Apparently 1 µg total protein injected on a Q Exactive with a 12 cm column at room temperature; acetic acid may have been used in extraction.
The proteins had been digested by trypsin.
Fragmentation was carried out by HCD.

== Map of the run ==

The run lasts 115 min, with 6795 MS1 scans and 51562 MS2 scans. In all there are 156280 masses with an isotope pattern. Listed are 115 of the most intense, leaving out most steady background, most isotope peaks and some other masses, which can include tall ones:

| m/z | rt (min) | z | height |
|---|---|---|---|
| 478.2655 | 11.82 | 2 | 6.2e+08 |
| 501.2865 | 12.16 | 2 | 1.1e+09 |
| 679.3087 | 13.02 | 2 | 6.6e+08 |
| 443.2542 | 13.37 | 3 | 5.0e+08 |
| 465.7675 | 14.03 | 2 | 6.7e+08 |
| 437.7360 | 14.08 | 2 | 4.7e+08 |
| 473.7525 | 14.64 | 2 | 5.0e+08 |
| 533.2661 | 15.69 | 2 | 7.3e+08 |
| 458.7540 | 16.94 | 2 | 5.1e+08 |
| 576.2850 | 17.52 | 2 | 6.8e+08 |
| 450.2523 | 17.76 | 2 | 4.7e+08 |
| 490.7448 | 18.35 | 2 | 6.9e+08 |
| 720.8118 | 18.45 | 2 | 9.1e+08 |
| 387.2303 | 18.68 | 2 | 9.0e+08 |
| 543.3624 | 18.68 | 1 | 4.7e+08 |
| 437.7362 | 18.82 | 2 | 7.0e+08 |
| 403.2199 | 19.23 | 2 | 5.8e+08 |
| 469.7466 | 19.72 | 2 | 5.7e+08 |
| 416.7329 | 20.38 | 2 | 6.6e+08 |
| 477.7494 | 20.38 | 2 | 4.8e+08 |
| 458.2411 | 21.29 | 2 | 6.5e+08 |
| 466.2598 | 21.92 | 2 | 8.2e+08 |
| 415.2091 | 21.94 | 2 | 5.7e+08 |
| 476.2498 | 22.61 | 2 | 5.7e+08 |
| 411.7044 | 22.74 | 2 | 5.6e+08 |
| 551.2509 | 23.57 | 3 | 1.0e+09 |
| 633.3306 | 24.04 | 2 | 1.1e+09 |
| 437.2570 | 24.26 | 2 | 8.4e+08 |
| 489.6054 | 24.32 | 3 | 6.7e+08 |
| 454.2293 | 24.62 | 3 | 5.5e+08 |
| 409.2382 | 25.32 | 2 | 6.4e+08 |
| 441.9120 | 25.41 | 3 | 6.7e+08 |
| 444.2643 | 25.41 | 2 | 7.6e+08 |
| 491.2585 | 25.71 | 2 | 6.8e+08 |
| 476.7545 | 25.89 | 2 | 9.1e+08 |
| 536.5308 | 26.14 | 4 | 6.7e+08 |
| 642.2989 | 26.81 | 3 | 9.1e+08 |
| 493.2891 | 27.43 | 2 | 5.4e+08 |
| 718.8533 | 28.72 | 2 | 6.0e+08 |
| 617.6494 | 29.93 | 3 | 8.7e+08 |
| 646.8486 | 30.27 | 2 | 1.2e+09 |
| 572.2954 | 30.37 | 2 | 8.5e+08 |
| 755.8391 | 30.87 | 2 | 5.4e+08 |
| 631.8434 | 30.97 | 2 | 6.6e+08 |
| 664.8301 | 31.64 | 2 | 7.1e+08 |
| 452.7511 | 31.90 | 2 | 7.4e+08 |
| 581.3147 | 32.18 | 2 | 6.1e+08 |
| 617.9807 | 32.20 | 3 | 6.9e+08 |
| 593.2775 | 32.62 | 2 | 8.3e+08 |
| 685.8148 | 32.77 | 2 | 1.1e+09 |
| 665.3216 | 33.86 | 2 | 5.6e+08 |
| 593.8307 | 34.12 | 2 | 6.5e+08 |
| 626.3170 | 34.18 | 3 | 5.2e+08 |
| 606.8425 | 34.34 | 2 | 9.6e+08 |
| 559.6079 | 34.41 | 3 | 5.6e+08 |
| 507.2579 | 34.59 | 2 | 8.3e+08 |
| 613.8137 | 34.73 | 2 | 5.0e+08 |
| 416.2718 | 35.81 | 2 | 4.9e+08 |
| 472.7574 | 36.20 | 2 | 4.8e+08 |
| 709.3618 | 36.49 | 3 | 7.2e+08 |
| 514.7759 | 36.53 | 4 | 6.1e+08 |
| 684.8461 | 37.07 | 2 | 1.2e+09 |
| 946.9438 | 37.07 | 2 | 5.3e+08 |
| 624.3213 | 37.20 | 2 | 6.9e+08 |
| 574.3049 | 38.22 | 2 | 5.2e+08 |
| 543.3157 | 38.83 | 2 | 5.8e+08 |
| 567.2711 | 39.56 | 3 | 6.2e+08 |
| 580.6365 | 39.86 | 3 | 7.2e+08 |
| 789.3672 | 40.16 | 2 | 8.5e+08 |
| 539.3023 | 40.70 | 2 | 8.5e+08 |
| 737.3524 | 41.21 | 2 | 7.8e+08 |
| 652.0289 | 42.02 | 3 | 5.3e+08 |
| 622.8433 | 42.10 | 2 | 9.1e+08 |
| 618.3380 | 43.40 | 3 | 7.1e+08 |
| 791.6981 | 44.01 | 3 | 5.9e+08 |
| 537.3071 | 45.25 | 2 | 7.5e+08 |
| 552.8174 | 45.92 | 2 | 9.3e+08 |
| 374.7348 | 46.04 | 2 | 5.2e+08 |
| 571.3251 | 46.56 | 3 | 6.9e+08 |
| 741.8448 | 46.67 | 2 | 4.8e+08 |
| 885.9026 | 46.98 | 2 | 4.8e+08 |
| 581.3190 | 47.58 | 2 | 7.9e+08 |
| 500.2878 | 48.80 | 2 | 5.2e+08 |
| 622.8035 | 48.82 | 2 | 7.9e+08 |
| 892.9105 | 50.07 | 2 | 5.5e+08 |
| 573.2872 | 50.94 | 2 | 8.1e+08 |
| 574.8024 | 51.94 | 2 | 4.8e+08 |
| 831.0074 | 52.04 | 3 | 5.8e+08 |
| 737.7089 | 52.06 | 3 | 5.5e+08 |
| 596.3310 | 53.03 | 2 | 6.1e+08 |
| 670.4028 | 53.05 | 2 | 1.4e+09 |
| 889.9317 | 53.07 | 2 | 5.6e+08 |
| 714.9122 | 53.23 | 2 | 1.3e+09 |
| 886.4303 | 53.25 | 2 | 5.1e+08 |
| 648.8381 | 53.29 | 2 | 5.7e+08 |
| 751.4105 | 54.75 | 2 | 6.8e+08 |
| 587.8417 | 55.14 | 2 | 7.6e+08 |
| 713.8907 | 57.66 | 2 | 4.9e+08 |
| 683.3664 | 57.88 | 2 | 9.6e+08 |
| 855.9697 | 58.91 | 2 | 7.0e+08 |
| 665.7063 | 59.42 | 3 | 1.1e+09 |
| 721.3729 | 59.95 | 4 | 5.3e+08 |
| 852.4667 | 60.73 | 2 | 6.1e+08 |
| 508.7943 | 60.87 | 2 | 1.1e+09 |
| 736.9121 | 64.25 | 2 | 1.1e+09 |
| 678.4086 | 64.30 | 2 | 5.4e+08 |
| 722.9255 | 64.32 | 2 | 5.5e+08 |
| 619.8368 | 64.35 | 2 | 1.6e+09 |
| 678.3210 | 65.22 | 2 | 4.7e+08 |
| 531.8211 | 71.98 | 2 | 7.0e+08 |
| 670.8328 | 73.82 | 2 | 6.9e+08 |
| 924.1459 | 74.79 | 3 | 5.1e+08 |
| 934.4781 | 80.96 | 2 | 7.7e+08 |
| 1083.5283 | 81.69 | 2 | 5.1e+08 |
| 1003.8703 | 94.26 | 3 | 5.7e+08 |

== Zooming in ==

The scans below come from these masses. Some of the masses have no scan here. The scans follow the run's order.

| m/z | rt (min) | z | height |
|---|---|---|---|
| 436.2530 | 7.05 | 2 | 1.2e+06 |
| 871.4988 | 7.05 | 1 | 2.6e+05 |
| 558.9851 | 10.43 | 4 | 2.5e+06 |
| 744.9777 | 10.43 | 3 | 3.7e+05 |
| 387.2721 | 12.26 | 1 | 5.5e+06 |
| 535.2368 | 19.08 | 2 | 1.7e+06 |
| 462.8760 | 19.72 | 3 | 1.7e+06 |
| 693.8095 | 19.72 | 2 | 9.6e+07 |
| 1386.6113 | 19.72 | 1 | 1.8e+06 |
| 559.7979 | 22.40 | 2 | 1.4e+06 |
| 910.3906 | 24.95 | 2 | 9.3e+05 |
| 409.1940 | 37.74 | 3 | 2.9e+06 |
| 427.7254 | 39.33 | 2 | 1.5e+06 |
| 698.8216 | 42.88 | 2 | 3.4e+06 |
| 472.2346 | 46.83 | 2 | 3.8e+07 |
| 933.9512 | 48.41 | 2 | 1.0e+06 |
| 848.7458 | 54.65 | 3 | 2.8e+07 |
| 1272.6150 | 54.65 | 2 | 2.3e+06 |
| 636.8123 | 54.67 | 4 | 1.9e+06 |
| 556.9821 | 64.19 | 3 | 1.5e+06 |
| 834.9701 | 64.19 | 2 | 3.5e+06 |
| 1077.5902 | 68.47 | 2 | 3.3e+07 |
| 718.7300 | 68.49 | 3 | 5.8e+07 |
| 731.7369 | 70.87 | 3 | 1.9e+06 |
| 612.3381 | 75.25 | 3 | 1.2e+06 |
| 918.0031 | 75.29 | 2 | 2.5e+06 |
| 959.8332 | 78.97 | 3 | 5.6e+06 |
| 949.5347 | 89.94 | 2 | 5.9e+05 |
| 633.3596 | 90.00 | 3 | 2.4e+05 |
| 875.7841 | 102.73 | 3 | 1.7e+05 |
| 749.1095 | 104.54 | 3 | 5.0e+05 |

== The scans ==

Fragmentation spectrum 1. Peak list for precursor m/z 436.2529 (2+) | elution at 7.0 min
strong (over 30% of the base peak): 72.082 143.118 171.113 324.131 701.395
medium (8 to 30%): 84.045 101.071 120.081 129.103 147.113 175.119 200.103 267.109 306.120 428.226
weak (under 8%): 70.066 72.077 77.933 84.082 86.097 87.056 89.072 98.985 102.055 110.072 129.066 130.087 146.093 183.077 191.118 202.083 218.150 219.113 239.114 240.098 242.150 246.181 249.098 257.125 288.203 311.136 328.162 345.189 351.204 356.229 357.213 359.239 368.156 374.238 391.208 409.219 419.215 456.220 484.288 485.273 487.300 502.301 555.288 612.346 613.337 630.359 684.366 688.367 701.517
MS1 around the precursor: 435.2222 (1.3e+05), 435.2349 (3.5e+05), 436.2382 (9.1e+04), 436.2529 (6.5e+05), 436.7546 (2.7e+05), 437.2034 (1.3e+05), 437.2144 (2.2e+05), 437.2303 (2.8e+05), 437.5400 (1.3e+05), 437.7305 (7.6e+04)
Best candidate: AVAQQQVK [confident, 99%]
Peak assignments: immonium V 72.082, immonium Q-NH3 84.045, immonium K-NH3 84.082, immonium Q 101.071, y1-H2O+ 129.103, y1-NH3+ 130.087, a2+ 143.118, y1+ 147.113, b2+ 171.113, internal AQ 200.103, b3+ 242.150, y2+ 246.181, internal QQ 257.125, internal AQQ 328.162, y6++ 351.204, y3-H2O+ 356.229, y3-NH3+ 357.213, y3+ 374.238, internal AQQQ 456.220, y4-H2O+ 484.288, y4-NH3+ 485.273, y4+ 502.301, y5-NH3+ 613.337, y5+ 630.359, y6-NH3+ 684.366, y6+ 701.395

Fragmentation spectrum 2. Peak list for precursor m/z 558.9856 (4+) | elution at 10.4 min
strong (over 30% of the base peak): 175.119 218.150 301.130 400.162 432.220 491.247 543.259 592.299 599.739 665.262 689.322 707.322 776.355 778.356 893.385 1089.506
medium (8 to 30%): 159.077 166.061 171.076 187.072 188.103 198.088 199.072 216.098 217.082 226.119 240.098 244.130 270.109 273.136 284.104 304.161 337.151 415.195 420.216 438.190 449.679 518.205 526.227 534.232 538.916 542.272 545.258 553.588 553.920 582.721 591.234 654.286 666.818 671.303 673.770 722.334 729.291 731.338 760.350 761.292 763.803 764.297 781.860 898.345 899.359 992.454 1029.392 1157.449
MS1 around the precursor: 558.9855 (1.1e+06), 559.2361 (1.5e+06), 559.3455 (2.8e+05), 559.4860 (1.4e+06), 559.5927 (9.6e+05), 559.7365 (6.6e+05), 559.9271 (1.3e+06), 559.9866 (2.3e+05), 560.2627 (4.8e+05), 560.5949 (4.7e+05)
Best candidate: YHHMQDRDDMQSEQQER [confident, 99%]
Peak assignments: y1+ 175.119, internal SE-H2O 199.072, internal SE 217.082, a2+ 273.136, b2+ 301.130, y2+ 304.161, b9+++ 400.162, y3-NH3+ 415.195, y3+ 432.220, b3+ 438.190, internal RDDM 518.205, y4-H2O+ 542.272, b9++ 599.739, b10++ 665.262, y5+ 689.322, b11++ 729.291, b12-H2O++ 763.803, b12-NH3++ 764.297, y6+ 776.355
Apparently also in the isolation window: NTEDKPVDADTASDAK, 3+, precursor 559.59. Ions: b2+ 216.098, y2+ 218.150, y5+ 491.247, y7+ 707.322, y8+ 778.356, y9+ 893.385, y10+ 992.454, y11+ 1089.506

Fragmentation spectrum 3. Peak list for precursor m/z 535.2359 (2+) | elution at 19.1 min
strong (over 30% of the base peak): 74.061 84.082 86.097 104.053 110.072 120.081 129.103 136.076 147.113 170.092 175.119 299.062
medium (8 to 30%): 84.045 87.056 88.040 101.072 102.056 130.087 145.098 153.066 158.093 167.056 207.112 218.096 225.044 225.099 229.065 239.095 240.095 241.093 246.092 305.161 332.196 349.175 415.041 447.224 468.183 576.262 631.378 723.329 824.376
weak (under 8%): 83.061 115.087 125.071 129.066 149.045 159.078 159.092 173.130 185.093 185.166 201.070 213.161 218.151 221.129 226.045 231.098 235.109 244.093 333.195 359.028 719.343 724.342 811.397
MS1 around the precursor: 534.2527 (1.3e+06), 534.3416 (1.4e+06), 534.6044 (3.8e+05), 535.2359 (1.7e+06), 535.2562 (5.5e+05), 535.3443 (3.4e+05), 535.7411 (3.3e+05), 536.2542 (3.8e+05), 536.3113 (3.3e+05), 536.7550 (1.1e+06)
Best candidate: NMTFEDNAK [confident, 99%]
Peak assignments: immonium T 74.061, immonium E-H2O 84.045, immonium K-NH3 84.082, a1+ 87.056, immonium D 88.040, immonium E 102.056, immonium M 104.053, immonium F 120.081, y1-H2O+ 129.103, y1-NH3+ 130.087, y1+ 147.113, a2+ 218.096, y2+ 218.151, b2-NH3+ 229.065, b2+ 246.092, y3+ 332.196, y4+ 447.224, y5+ 576.262, y6+ 723.329, y7+ 824.376

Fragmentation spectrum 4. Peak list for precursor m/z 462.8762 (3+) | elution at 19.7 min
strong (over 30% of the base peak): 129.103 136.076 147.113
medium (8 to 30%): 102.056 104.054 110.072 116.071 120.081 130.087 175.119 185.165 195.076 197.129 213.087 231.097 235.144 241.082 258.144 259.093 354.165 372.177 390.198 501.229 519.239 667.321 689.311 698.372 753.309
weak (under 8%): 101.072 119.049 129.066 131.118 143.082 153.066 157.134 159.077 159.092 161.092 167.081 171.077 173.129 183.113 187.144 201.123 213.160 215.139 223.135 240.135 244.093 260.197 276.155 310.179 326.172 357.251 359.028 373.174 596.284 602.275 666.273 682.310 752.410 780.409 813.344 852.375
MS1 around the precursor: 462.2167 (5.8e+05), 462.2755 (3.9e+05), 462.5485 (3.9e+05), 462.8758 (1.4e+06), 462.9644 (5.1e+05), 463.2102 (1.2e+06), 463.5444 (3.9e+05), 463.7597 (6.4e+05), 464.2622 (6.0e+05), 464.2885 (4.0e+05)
Best candidate: EEIVYSM(+15.99)ENEK [confident, 99%]
Peak assignments: a1+ 102.056, immonium M 104.054, y1-H2O+ 129.103, y1-NH3+ 130.087, immonium Y 136.076, y1+ 147.113, internal IV-CO 185.165, internal IV 213.160, a2+ 231.097, b2-H2O+ 241.082, internal EN 244.093, y2-H2O+ 258.144, b2+ 259.093, y2+ 276.155, b3-H2O+ 354.165, b3+ 372.177, y3-NH3+ 373.174, y3+ 390.198, y4-H2O+ 501.229, y4+ 519.239, y5-CH4SO+ 602.275, y5+ 666.273, y6-CH4SO+ 689.311, y6+ 753.309, y7-CH4SO+ 852.375

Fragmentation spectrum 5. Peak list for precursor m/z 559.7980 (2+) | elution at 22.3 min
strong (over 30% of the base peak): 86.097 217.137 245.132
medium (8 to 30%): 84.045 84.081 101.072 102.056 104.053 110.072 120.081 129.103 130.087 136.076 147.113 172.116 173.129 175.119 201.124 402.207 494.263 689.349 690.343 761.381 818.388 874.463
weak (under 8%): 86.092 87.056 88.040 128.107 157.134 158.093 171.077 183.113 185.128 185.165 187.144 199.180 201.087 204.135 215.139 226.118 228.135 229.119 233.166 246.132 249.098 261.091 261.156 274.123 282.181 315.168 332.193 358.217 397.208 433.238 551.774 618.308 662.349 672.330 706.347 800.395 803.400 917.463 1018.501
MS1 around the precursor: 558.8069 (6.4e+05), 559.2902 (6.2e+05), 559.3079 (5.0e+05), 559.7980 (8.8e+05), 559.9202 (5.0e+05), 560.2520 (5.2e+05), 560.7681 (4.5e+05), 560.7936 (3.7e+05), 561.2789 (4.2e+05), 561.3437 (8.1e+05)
Best candidate: MLLAEQTQGK [confident, 99%]
Peak assignments: immonium E-H2O 84.045, immonium K-NH3 84.081, immonium L/I 86.097, immonium Q 101.072, immonium E 102.056, immonium M 104.053, y1-H2O+ 129.103, y1-NH3+ 130.087, y1+ 147.113, internal LA-CO 157.134, internal LA 185.128, internal AE 201.087, y2+ 204.135, a2+ 217.137, b2+ 245.132, y3-NH3+ 315.168, y3+ 332.193, b3+ 358.217, y4+ 433.238, y6-H2O+ 672.330, y6+ 690.343, y7+ 761.381, y8+ 874.463

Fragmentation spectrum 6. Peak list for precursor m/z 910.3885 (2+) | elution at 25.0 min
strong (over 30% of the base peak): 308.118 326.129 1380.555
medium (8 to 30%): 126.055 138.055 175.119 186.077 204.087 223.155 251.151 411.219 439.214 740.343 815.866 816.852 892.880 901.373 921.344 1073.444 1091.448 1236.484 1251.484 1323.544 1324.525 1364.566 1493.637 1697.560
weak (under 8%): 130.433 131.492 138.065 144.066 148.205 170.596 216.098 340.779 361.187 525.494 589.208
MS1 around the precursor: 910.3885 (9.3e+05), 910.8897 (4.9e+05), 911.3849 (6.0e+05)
Best candidate: GMHIGSYSMDQHNGER picked at isotope +1 [confident, 99%]
Peak assignments: y1+ 175.119, internal HI-CO 223.155, internal HI 251.151, b3-H2O+ 308.118, b3+ 326.129, y3+ 361.187, a4+ 411.219, b4+ 439.214, y6+ 740.343, y14++ 815.866, prec-NH3++ 901.373, y9+ 1073.444, y10+ 1236.484, y11+ 1323.544, y12+ 1380.555, y13+ 1493.637

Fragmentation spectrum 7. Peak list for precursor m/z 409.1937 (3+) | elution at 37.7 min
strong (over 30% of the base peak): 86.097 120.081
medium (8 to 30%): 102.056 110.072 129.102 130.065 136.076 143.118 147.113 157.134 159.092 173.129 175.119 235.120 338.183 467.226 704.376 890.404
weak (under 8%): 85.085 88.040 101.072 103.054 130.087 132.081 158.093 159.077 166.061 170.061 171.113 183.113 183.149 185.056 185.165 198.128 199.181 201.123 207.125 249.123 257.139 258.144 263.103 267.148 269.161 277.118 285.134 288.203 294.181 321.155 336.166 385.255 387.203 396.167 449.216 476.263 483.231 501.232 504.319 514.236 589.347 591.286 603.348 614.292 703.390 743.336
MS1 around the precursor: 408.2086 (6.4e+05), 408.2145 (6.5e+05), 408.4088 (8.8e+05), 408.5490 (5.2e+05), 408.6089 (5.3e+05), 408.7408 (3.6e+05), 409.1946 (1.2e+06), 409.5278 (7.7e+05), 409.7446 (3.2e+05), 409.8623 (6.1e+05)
Best candidate: TPHFEFEYR [confident, 99%]
Peak assignments: immonium E 102.056, immonium H 110.072, immonium F 120.081, immonium Y 136.076, y1-NH3+ 158.093, a2+ 171.113, y1+ 175.119, y2-NH3+ 321.155, b3+ 336.166, y2+ 338.183, y3-H2O+ 449.216, y3+ 467.226, b4+ 483.231, y7++ 514.236, y4+ 614.292, y5+ 743.336, y6+ 890.404

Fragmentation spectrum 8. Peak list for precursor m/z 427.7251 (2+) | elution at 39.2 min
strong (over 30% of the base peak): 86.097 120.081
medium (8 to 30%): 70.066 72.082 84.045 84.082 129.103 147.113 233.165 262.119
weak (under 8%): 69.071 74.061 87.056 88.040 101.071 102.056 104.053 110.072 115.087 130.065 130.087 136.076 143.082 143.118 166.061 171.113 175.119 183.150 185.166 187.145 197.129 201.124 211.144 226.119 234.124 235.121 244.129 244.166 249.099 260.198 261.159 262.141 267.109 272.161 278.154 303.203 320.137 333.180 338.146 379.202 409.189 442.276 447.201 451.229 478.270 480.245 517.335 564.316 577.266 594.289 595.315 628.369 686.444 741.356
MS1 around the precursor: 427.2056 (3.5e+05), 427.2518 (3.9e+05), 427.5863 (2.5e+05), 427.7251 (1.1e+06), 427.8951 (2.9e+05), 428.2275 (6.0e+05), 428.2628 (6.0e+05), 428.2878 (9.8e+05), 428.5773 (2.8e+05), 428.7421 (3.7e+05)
Best candidate: LFNFADK [confident, 99%]
Peak assignments: immonium K-NH3 84.082, immonium L/I 86.097, immonium N 87.056, immonium D 88.040, immonium F 120.081, y1-H2O+ 129.103, y1-NH3+ 130.087, y1+ 147.113, a2+ 233.165, internal FN-CO 234.124, y2-H2O+ 244.129, b2+ 261.159, internal FN 262.119, y2+ 262.141, y3+ 333.180, internal FNF 409.189, y4+ 480.245, y5-NH3+ 577.266, y5+ 594.289, y6+ 741.356

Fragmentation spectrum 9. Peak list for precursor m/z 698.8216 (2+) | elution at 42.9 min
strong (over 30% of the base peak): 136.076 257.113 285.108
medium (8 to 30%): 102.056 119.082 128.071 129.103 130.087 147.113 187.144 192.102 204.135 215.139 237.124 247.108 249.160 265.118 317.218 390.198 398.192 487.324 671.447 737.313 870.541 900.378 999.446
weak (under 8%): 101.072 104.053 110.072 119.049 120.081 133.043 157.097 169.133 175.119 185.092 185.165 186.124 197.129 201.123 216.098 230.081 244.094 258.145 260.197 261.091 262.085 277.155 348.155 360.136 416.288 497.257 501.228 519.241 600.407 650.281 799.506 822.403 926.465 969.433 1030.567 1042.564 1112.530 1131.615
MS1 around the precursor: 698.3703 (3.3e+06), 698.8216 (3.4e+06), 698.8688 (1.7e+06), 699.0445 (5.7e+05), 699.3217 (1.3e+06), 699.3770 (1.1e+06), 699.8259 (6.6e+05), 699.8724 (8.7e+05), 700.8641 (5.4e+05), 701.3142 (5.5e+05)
Compared with scan 4, the neutral mass is about 10.02 Da heavier. Recurring here: scan 4's y1+, y3+ and y4+.
Best candidate: (+26.02)-EEIVYSMENEK [probable, 90%]
Peak assignments: immonium E 102.056, immonium M 104.053, a1+ 128.071, y1-H2O+ 129.103, y1-NH3+ 130.087, immonium Y 136.076, y1+ 147.113, internal EN-CO 216.098, internal EN 244.094, a2+ 257.113, y2-H2O+ 258.145, internal ME 261.091, b2+ 285.108, y3+ 390.198, b3+ 398.192, b4+ 497.257, y4-H2O+ 501.228, y4+ 519.241, y5+ 650.281, y6+ 737.313, y7+ 900.378, y8+ 999.446, y9+ 1112.530

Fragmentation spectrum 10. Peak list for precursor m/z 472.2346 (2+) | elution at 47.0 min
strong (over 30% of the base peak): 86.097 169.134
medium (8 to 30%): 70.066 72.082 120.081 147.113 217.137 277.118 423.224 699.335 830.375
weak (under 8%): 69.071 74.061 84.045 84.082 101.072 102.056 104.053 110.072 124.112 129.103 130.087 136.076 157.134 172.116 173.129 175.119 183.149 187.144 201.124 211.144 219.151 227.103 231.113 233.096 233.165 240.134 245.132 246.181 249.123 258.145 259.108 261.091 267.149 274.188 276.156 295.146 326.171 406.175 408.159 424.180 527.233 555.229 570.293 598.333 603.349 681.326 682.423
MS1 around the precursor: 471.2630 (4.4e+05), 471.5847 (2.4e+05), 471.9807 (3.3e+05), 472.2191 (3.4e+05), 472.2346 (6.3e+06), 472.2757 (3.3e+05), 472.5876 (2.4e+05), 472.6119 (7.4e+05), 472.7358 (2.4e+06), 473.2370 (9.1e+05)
Best candidate: IMEFFEK [confident, 99%]
Peak assignments: immonium E-H2O 84.045, immonium K-NH3 84.082, immonium L/I 86.097, immonium E 102.056, immonium M 104.053, immonium F 120.081, y1-H2O+ 129.103, y1-NH3+ 130.087, y1+ 147.113, a2+ 217.137, internal ME-CO 233.096, b2+ 245.132, internal EF-CO 249.123, y2-H2O+ 258.145, internal EF-H2O 259.108, internal ME 261.091, internal FF-CO 267.149, y2+ 276.156, internal EF 277.118, internal FF 295.146, internal MEF 408.159, y3+ 423.224, internal MEFF 555.229, y4+ 570.293, y5-H2O+ 681.326, y5+ 699.335, y6+ 830.375

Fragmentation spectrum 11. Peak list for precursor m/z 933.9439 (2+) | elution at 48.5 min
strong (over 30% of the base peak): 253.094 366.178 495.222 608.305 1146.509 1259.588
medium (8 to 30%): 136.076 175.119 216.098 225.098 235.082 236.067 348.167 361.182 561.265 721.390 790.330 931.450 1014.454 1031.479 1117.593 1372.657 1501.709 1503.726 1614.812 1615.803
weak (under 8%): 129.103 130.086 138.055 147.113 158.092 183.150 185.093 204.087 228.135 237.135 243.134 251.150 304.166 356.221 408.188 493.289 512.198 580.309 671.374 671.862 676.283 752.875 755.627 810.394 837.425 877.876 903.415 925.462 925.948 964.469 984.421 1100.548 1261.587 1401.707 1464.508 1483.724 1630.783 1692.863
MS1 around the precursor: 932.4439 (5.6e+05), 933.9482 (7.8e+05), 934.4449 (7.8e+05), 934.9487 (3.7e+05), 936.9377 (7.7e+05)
Best candidate: DHLELIDQLNDEQER [confident, 99%]
Peak assignments: y1-NH3+ 158.092, y1+ 175.119, a2+ 225.098, internal LN 228.135, b2-H2O+ 235.082, internal LE 243.134, internal HL 251.150, b2+ 253.094, y2+ 304.166, b3-H2O+ 348.167, internal LEL 356.221, b3+ 366.178, b4+ 495.222, y4+ 561.265, a5+ 580.309, b5+ 608.305, y5+ 676.283, b6+ 721.390, y6+ 790.330, y7+ 903.415, b8+ 964.469, y8-NH3+ 1014.454, y8+ 1031.479, y9+ 1146.509, y10+ 1259.588, y11+ 1372.657, y12-H2O+ 1483.724, y12+ 1501.709, y13+ 1614.812, y13+ isotope 1615.803

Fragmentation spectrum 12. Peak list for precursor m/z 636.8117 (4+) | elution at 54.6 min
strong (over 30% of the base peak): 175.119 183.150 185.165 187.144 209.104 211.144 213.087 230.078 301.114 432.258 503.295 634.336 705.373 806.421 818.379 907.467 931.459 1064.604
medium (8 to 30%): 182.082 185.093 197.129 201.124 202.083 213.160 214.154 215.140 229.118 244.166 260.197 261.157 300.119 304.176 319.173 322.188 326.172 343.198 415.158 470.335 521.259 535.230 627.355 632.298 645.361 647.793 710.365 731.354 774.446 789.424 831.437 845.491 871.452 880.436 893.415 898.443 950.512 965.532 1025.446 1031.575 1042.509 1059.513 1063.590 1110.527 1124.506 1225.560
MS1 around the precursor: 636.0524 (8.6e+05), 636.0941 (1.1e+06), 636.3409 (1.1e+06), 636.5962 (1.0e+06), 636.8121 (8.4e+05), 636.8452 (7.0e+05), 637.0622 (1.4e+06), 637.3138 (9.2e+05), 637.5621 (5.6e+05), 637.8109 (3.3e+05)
Best candidate: NDANPATHGFVTSPDITTAMAISGR [confident, 99%]
Peak assignments: y1+ 175.119, a2+ 202.083, b2+ 230.078, internal SPD 300.119, b3+ 301.114, y3+ 319.173, internal PDI 326.172, b4+ 415.158, y4+ 432.258, y5+ 503.295, y6+ 634.336, b13-H2O++ 647.793, y7+ 705.373, y8+ 806.421, y9+ 907.467, b10+ 1025.446, b11+ 1124.506, b12+ 1225.560

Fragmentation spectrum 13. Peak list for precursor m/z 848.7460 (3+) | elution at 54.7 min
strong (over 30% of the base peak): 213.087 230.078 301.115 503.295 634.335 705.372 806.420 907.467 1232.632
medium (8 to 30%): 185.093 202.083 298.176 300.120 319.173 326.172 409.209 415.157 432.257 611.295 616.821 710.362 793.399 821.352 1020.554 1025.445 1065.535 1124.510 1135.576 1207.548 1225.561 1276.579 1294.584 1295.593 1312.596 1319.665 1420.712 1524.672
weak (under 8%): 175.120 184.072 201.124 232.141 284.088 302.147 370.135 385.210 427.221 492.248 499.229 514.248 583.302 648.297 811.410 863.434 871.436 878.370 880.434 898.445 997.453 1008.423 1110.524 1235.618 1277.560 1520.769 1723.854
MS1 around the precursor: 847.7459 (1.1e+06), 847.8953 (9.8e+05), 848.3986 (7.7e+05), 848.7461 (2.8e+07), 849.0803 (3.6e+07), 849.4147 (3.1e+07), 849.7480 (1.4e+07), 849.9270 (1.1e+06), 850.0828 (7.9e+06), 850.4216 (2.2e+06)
Same neutral mass as scan 12, at another charge and at about the same time. Recurring here: that scan's y1+, y3+, y4+, y5+, y6+, y7+, y8+ and y9+.
Best candidate: NDANPATHGFVTSPDITTAMAISGR [confident, 99%]
Peak assignments: y1+ 175.120, internal SP 185.093, internal VT 201.124, a2+ 202.083, internal PD 213.087, b2+ 230.078, y2+ 232.141, b3-NH3+ 284.088, internal SPD 300.120, b3+ 301.115, y3-NH3+ 302.147, y3+ 319.173, internal PDI 326.172, internal VTSP 385.210, b4+ 415.157, internal PDIT 427.221, y4+ 432.257, y5+ 503.295, internal PATHGF 611.295, y12++ 616.821, y6+ 634.335, y7+ 705.372, y8+ 806.420, b8+ 821.352, b9+ 878.370, y9+ 907.467, a10+ 997.453, b10-NH3+ 1008.423, y10+ 1020.554, b10+ 1025.445, y21++ 1065.535, b11+ 1124.510, y11+ 1135.576, b12-H2O+ 1207.548, b12+ 1225.561, y12+ 1232.632, b13-H2O+ 1294.584, b13-H2O+ isotope 1295.593, b13+ 1312.596, y13+ 1319.665, y14+ 1420.712, b15+ 1524.672

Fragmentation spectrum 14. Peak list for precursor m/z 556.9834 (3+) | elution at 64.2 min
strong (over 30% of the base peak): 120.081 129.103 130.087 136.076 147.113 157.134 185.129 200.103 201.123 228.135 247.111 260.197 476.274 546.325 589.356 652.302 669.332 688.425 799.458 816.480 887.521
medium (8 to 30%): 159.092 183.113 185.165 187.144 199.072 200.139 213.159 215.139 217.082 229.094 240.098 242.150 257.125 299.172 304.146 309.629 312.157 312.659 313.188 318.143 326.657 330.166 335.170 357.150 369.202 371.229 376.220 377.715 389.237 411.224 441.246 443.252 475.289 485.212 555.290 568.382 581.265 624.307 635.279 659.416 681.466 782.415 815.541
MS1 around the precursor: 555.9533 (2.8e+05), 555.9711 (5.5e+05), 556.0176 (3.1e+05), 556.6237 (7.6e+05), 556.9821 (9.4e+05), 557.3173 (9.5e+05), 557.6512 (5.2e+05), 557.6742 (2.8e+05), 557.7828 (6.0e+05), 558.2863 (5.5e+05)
Best candidate: LAQQNNIAQVLSELK [confident, 99%]
Peak assignments: y1-H2O+ 129.103, y1-NH3+ 130.087, y1+ 147.113, a2+ 157.134, internal LS-H2O 183.113, b2+ 185.129, internal VL-CO 185.165, internal SE-H2O 199.072, internal AQ 200.103, internal NI-CO 200.139, internal LS 201.123, internal VL 213.159, internal SE 217.082, internal NI 228.135, internal NN 229.094, internal QQ 257.125, y2+ 260.197, internal NIA 299.172, internal LSE-H2O 312.157, b3+ 313.188, internal LSE 330.166, internal QNN 357.150, y3-H2O+ 371.229, y3+ 389.237, b4+ 441.246, internal LSEL 443.252, y4+ 476.274, internal QQNN 485.212, b5+ 555.290, y5+ 589.356, b6-NH3+ 652.302, b6+ 669.332, y6+ 688.425, b7+ 782.415, y7-NH3+ 799.458, y7+ 816.480, y8+ 887.521

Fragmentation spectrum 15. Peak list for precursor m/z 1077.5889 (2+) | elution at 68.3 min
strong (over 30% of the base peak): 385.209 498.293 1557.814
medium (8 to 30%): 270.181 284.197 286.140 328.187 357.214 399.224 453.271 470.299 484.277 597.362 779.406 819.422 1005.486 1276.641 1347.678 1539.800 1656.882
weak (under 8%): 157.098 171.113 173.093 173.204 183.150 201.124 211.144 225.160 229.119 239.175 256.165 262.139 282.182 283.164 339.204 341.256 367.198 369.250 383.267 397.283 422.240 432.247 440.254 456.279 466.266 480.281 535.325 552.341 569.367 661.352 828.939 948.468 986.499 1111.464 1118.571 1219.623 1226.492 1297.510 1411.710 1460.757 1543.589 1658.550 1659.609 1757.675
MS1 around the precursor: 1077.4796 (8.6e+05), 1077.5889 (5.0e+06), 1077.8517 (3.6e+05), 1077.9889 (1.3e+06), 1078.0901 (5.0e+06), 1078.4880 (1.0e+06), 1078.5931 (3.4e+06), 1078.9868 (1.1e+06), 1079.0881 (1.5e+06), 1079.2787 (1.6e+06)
Best candidate: LDLGVVPLAGTIGEGTTQGLDK [confident, 98%]
Peak assignments: internal GV 157.098, internal LG 171.113, internal PL-CO 183.150, a2+ 201.124, internal PL 211.144, b2+ 229.119, internal GVV 256.165, y2+ 262.139, internal LGV 270.181, internal PLA 282.182, internal DLG 286.140, internal PLAG 339.204, y3-H2O+ 357.214, internal LGVV 369.250, internal DLGV 385.209, b4+ 399.224, y4+ 432.247, internal PLAGT 440.254, a5+ 470.299, b5-H2O+ 480.281, b5+ 498.293, a6+ 569.367, b6+ 597.362, y6+ 661.352, y16++ 779.406, y8+ 819.422, y17++ 828.939, y9+ 948.468, y10+ 1005.486, y11+ 1118.571, y12+ 1219.623, y13+ 1276.641, y14+ 1347.678, y15+ 1460.757, y16-H2O+ 1539.800, y16+ 1557.814, y17+ 1656.882

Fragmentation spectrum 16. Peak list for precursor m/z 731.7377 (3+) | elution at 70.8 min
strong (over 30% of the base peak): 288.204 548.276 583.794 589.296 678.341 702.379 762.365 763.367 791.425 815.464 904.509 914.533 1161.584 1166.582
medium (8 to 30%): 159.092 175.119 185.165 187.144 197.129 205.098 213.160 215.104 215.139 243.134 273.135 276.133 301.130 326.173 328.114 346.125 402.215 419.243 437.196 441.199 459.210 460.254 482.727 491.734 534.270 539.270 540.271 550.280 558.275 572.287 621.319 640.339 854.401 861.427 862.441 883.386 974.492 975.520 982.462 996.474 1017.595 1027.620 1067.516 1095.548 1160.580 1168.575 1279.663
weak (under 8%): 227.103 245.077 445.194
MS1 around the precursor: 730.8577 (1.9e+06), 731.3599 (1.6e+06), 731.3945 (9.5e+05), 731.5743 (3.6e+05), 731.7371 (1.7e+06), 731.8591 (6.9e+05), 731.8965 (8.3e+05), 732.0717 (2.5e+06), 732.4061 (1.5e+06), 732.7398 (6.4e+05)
Best candidate: VGATESHATQLALVLLEGDIR [confident, 99%]
Peak assignments: y1+ 175.119, internal LV-CO 185.165, internal LV 213.160, internal LE-CO 215.139, internal LE 243.134, y2+ 288.204, y4+ 460.254, b10-H2O++ 482.727, b10++ 491.734, b11-H2O++ 539.270, b11++ 548.276, b12++ 583.794, y5+ 589.296, b13++ 640.339, y6+ 702.379, y7+ 815.464, b9+ 854.401, y8+ 914.533, b10+ 982.462, y9+ 1027.620, b11+ 1095.548, b12+ 1166.582, b13+ 1279.663

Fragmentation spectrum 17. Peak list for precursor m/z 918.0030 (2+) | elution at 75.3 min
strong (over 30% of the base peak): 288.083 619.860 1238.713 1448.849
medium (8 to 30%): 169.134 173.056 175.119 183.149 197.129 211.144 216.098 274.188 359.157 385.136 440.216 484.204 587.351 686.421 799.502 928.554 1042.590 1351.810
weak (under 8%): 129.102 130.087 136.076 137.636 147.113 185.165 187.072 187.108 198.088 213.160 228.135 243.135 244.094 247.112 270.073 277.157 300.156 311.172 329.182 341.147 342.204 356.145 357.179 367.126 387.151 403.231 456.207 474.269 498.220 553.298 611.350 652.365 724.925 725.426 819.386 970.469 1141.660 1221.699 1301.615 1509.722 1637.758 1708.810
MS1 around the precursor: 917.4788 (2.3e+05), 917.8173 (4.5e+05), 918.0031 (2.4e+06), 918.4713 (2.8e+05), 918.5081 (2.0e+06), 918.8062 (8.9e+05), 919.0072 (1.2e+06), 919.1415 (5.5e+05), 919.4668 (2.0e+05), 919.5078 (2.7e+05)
Best candidate: DGDVPLPVNELVLAEVR [confident, 99%]
Peak assignments: internal VP-CO 169.134, b2+ 173.056, y1+ 175.119, internal PL-CO 183.149, internal LV-CO 185.165, internal VP 197.129, internal PL 211.144, internal LV 213.160, internal NE-CO 216.098, internal EL 243.135, internal NE 244.094, b3-H2O+ 270.073, y2+ 274.188, b3+ 288.083, internal AEV 300.156, internal PVN 311.172, internal ELV 342.204, internal NEL 357.179, a4+ 359.157, b4+ 387.151, y3+ 403.231, internal PVNE 440.216, a5+ 456.207, y4+ 474.269, b5+ 484.204, internal PVNEL 553.298, y5+ 587.351, y11-NH3++ 611.350, y11++ 619.860, internal PVNELV 652.365, y6+ 686.421, y13++ 724.925, y13++ isotope 725.426, y7+ 799.502, y8+ 928.554, y9+ 1042.590, y10+ 1141.660, y11+ 1238.713, y13+ 1448.849

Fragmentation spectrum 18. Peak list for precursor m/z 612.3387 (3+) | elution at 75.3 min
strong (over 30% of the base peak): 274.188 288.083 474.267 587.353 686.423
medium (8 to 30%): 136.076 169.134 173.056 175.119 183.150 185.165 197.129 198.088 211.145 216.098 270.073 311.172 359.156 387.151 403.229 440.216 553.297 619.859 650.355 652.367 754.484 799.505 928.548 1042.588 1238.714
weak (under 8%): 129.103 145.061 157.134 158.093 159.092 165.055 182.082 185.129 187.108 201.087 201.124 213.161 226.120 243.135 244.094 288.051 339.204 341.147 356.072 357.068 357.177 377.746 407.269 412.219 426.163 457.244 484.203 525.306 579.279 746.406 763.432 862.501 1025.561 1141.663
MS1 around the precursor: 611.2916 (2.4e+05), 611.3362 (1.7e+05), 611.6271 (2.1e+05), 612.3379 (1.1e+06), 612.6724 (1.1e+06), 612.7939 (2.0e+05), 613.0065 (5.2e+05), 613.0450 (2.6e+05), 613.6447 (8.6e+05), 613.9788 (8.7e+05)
The same neutral mass as scan 17, at another charge and at about the same time. Recurring here: scan 17's y5+, y6+, y7+, y8+, y9+, y10+, y11+ and y11++.
Best candidate: DGDVPLPVNELVLAEVR [confident, 99%]
Peak assignments: a2+ 145.061, internal LA-CO 157.134, y1-NH3+ 158.093, internal VP-CO 169.134, b2+ 173.056, y1+ 175.119, internal PL-CO 183.150, internal LA 185.129, internal LV-CO 185.165, internal VP 197.129, internal AE 201.087, internal PL 211.145, internal LV 213.161, internal NE-CO 216.098, internal EL 243.135, internal NE 244.094, b3-H2O+ 270.073, y2+ 274.188, b3+ 288.083, internal PVN 311.172, internal NEL 357.177, a4+ 359.156, b4+ 387.151, y3+ 403.229, internal VPLP 407.269, internal PVNE 440.216, y4-NH3+ 457.244, y4+ 474.267, b5+ 484.203, internal PVNEL 553.297, b6-H2O+ 579.279, y5+ 587.353, y11++ 619.859, internal PLPVNE 650.355, internal PVNELV 652.367, y6+ 686.423, y7+ 799.505, y8+ 928.548, y9-NH3+ 1025.561, y9+ 1042.588, y10+ 1141.663, y11+ 1238.714

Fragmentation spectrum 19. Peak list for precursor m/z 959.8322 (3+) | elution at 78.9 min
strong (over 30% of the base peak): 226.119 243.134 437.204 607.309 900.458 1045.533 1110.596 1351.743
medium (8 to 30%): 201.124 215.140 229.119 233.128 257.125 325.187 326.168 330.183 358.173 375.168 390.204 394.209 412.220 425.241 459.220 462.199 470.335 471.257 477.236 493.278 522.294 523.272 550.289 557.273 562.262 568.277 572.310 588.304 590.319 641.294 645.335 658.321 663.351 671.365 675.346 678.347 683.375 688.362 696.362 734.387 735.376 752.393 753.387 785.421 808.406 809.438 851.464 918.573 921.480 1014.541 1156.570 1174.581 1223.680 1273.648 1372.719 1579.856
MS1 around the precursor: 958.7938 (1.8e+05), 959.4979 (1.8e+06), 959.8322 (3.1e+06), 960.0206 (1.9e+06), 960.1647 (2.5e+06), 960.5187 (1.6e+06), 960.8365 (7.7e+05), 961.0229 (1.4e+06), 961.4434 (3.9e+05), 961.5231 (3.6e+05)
Best candidate: NPDFLAGPTEQQTC(+57.02)QSAIFTSLPILK picked at isotope +1 [possible, 55%]
Peak assignments: y4+ 470.335, b6-NH3+ 641.294, b6+ 658.321, y8+ 918.573, y25+++ 921.480, y25-H2O++ 1372.719

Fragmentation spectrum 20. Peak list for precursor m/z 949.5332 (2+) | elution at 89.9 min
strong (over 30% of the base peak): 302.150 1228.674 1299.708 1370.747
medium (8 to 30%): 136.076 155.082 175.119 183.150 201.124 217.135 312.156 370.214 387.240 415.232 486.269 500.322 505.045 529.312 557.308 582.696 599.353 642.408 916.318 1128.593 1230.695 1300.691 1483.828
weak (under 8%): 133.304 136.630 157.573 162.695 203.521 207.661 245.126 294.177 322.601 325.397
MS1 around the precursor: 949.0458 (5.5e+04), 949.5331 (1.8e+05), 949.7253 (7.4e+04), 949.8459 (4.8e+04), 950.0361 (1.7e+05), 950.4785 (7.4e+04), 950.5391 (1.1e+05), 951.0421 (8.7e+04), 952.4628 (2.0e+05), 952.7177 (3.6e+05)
Best candidate: GPFLIAAPLSTIINWER [probable, 90%]
Peak assignments: b2+ 155.082, y1+ 175.119, internal LS 201.124, internal PF-CO 217.135, internal PF 245.126, b3+ 302.150, a4+ 387.240, b4+ 415.232, y9-H2O++ 557.308, b6+ 599.353, y10+ 1228.674, y11+ 1299.708, y12+ 1370.747, y13+ 1483.828

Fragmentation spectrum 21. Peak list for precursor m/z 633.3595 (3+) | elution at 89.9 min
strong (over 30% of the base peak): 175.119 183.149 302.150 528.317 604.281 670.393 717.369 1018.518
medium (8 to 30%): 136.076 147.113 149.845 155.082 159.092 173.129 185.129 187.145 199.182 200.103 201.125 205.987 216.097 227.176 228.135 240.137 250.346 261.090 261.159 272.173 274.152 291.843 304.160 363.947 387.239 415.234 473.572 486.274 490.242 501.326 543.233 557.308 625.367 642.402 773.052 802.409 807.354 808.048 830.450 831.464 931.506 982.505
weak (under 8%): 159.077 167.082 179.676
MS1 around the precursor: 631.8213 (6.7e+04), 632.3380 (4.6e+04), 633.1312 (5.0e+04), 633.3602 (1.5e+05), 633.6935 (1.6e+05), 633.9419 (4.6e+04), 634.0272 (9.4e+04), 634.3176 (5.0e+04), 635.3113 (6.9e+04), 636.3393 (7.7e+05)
The same neutral mass as scan 20, in a different charge state and at about the same time. The peaks in common include scan 20's b2+, b3+, b4+ and y1+.
Best candidate: GPFLIAAPLSTIINWER [confident, 99%]
Peak assignments: b2+ 155.082, immonium W 159.092, internal LS-CO 173.129, y1+ 175.119, internal IA 185.129, internal LI-CO 199.182, internal LS 201.125, internal LI 227.176, internal IN 228.135, internal FL 261.159, a3+ 274.152, b3+ 302.150, y2+ 304.160, a4+ 387.239, b4+ 415.234, y3+ 490.242, b5+ 528.317, y9-H2O++ 557.308, y4+ 604.281, b7+ 670.393, y5+ 717.369, y6+ 830.450, y7+ 931.506, y8+ 1018.518

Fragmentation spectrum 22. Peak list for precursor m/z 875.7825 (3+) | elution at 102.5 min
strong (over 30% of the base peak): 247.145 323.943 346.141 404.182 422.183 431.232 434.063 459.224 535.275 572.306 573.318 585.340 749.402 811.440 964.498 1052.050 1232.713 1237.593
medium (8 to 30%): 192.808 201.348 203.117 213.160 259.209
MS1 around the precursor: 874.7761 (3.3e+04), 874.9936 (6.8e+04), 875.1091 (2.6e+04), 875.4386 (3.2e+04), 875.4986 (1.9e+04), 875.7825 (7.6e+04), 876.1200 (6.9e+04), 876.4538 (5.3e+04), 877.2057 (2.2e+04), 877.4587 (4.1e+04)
Best candidate: (+26.02)-FDGLLLSGLPTTFSDASQTLISC(+57.02)R [possible, 40%]
Peak assignments: b3+ 346.141, y3+ 422.183, a4+ 431.232, b4+ 459.224, y4+ 535.275, b5+ 572.306, y6+ 749.402, b8-H2O+ 811.440, y8+ 964.498, y11+ 1237.593

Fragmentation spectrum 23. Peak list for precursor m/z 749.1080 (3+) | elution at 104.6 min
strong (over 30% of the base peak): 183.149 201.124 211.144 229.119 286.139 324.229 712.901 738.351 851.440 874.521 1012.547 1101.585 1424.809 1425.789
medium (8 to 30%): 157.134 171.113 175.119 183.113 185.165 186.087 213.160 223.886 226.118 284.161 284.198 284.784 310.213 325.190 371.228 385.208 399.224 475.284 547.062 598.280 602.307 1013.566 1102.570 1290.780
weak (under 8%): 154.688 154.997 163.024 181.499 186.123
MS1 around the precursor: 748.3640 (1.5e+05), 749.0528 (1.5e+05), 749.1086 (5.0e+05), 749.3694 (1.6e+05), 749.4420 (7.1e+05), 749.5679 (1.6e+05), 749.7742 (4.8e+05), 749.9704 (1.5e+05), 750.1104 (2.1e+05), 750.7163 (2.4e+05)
Best candidate: DIGIVPLLPLLHLLSQNYAR [probable, 90%]
Peak assignments: internal IG 171.113, y1+ 175.119, internal PL-CO 183.149, internal IV-CO 185.165, a2+ 201.124, internal PL 211.144, internal IV 213.160, b2+ 229.119, internal IGI 284.198, b3+ 286.139, internal IVP 310.213, internal PLL 324.229, a4+ 371.228, b4+ 399.224, y12++ 712.901, y6+ 738.351, y7+ 851.440, y15++ 874.521, y9+ 1101.585, y12+ 1424.809

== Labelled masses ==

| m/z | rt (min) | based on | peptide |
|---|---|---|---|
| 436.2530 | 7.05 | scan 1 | AVAQQQVK |
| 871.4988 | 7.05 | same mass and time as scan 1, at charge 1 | AVAQQQVK |
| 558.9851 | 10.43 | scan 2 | YHHMQDRDDMQSEQQER |
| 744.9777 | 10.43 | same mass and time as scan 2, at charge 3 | YHHMQDRDDMQSEQQER |
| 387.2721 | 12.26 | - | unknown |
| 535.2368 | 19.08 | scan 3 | NMTFEDNAK |
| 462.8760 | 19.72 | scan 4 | EEIVYSM(+15.99)ENEK |
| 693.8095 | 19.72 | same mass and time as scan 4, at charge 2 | EEIVYSM(+15.99)ENEK |
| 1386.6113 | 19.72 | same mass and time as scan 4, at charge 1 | EEIVYSM(+15.99)ENEK |
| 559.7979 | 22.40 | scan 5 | MLLAEQTQGK |
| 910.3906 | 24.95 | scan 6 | GMHIGSYSMDQHNGER picked at isotope +1 |
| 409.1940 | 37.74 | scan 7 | TPHFEFEYR |
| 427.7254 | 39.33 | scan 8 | LFNFADK |
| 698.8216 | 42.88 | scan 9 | (+26.02)-EEIVYSMENEK |
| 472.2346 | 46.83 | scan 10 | IMEFFEK |
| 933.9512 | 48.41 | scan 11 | DHLELIDQLNDEQER |
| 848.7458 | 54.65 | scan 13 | NDANPATHGFVTSPDITTAMAISGR |
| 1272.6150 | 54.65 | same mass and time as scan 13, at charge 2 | NDANPATHGFVTSPDITTAMAISGR |
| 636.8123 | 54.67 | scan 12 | NDANPATHGFVTSPDITTAMAISGR |
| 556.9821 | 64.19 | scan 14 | LAQQNNIAQVLSELK |
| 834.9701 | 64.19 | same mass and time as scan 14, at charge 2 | LAQQNNIAQVLSELK |
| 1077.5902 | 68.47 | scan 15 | LDLGVVPLAGTIGEGTTQGLDK |
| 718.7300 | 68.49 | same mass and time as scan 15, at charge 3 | LDLGVVPLAGTIGEGTTQGLDK |
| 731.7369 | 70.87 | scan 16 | VGATESHATQLALVLLEGDIR |
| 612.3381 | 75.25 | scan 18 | DGDVPLPVNELVLAEVR |
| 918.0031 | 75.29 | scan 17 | DGDVPLPVNELVLAEVR |
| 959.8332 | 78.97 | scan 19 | NPDFLAGPTEQQTC(+57.02)QSAIFTSLPILK picked at isotope +1 (uncertain) |
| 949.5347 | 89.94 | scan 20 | GPFLIAAPLSTIINWER |
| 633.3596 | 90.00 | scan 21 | GPFLIAAPLSTIINWER |
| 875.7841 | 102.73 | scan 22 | (+26.02)-FDGLLLSGLPTTFSDASQTLISC(+57.02)R (only a guess) |
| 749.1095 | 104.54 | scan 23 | DIGIVPLLPLLHLLSQNYAR |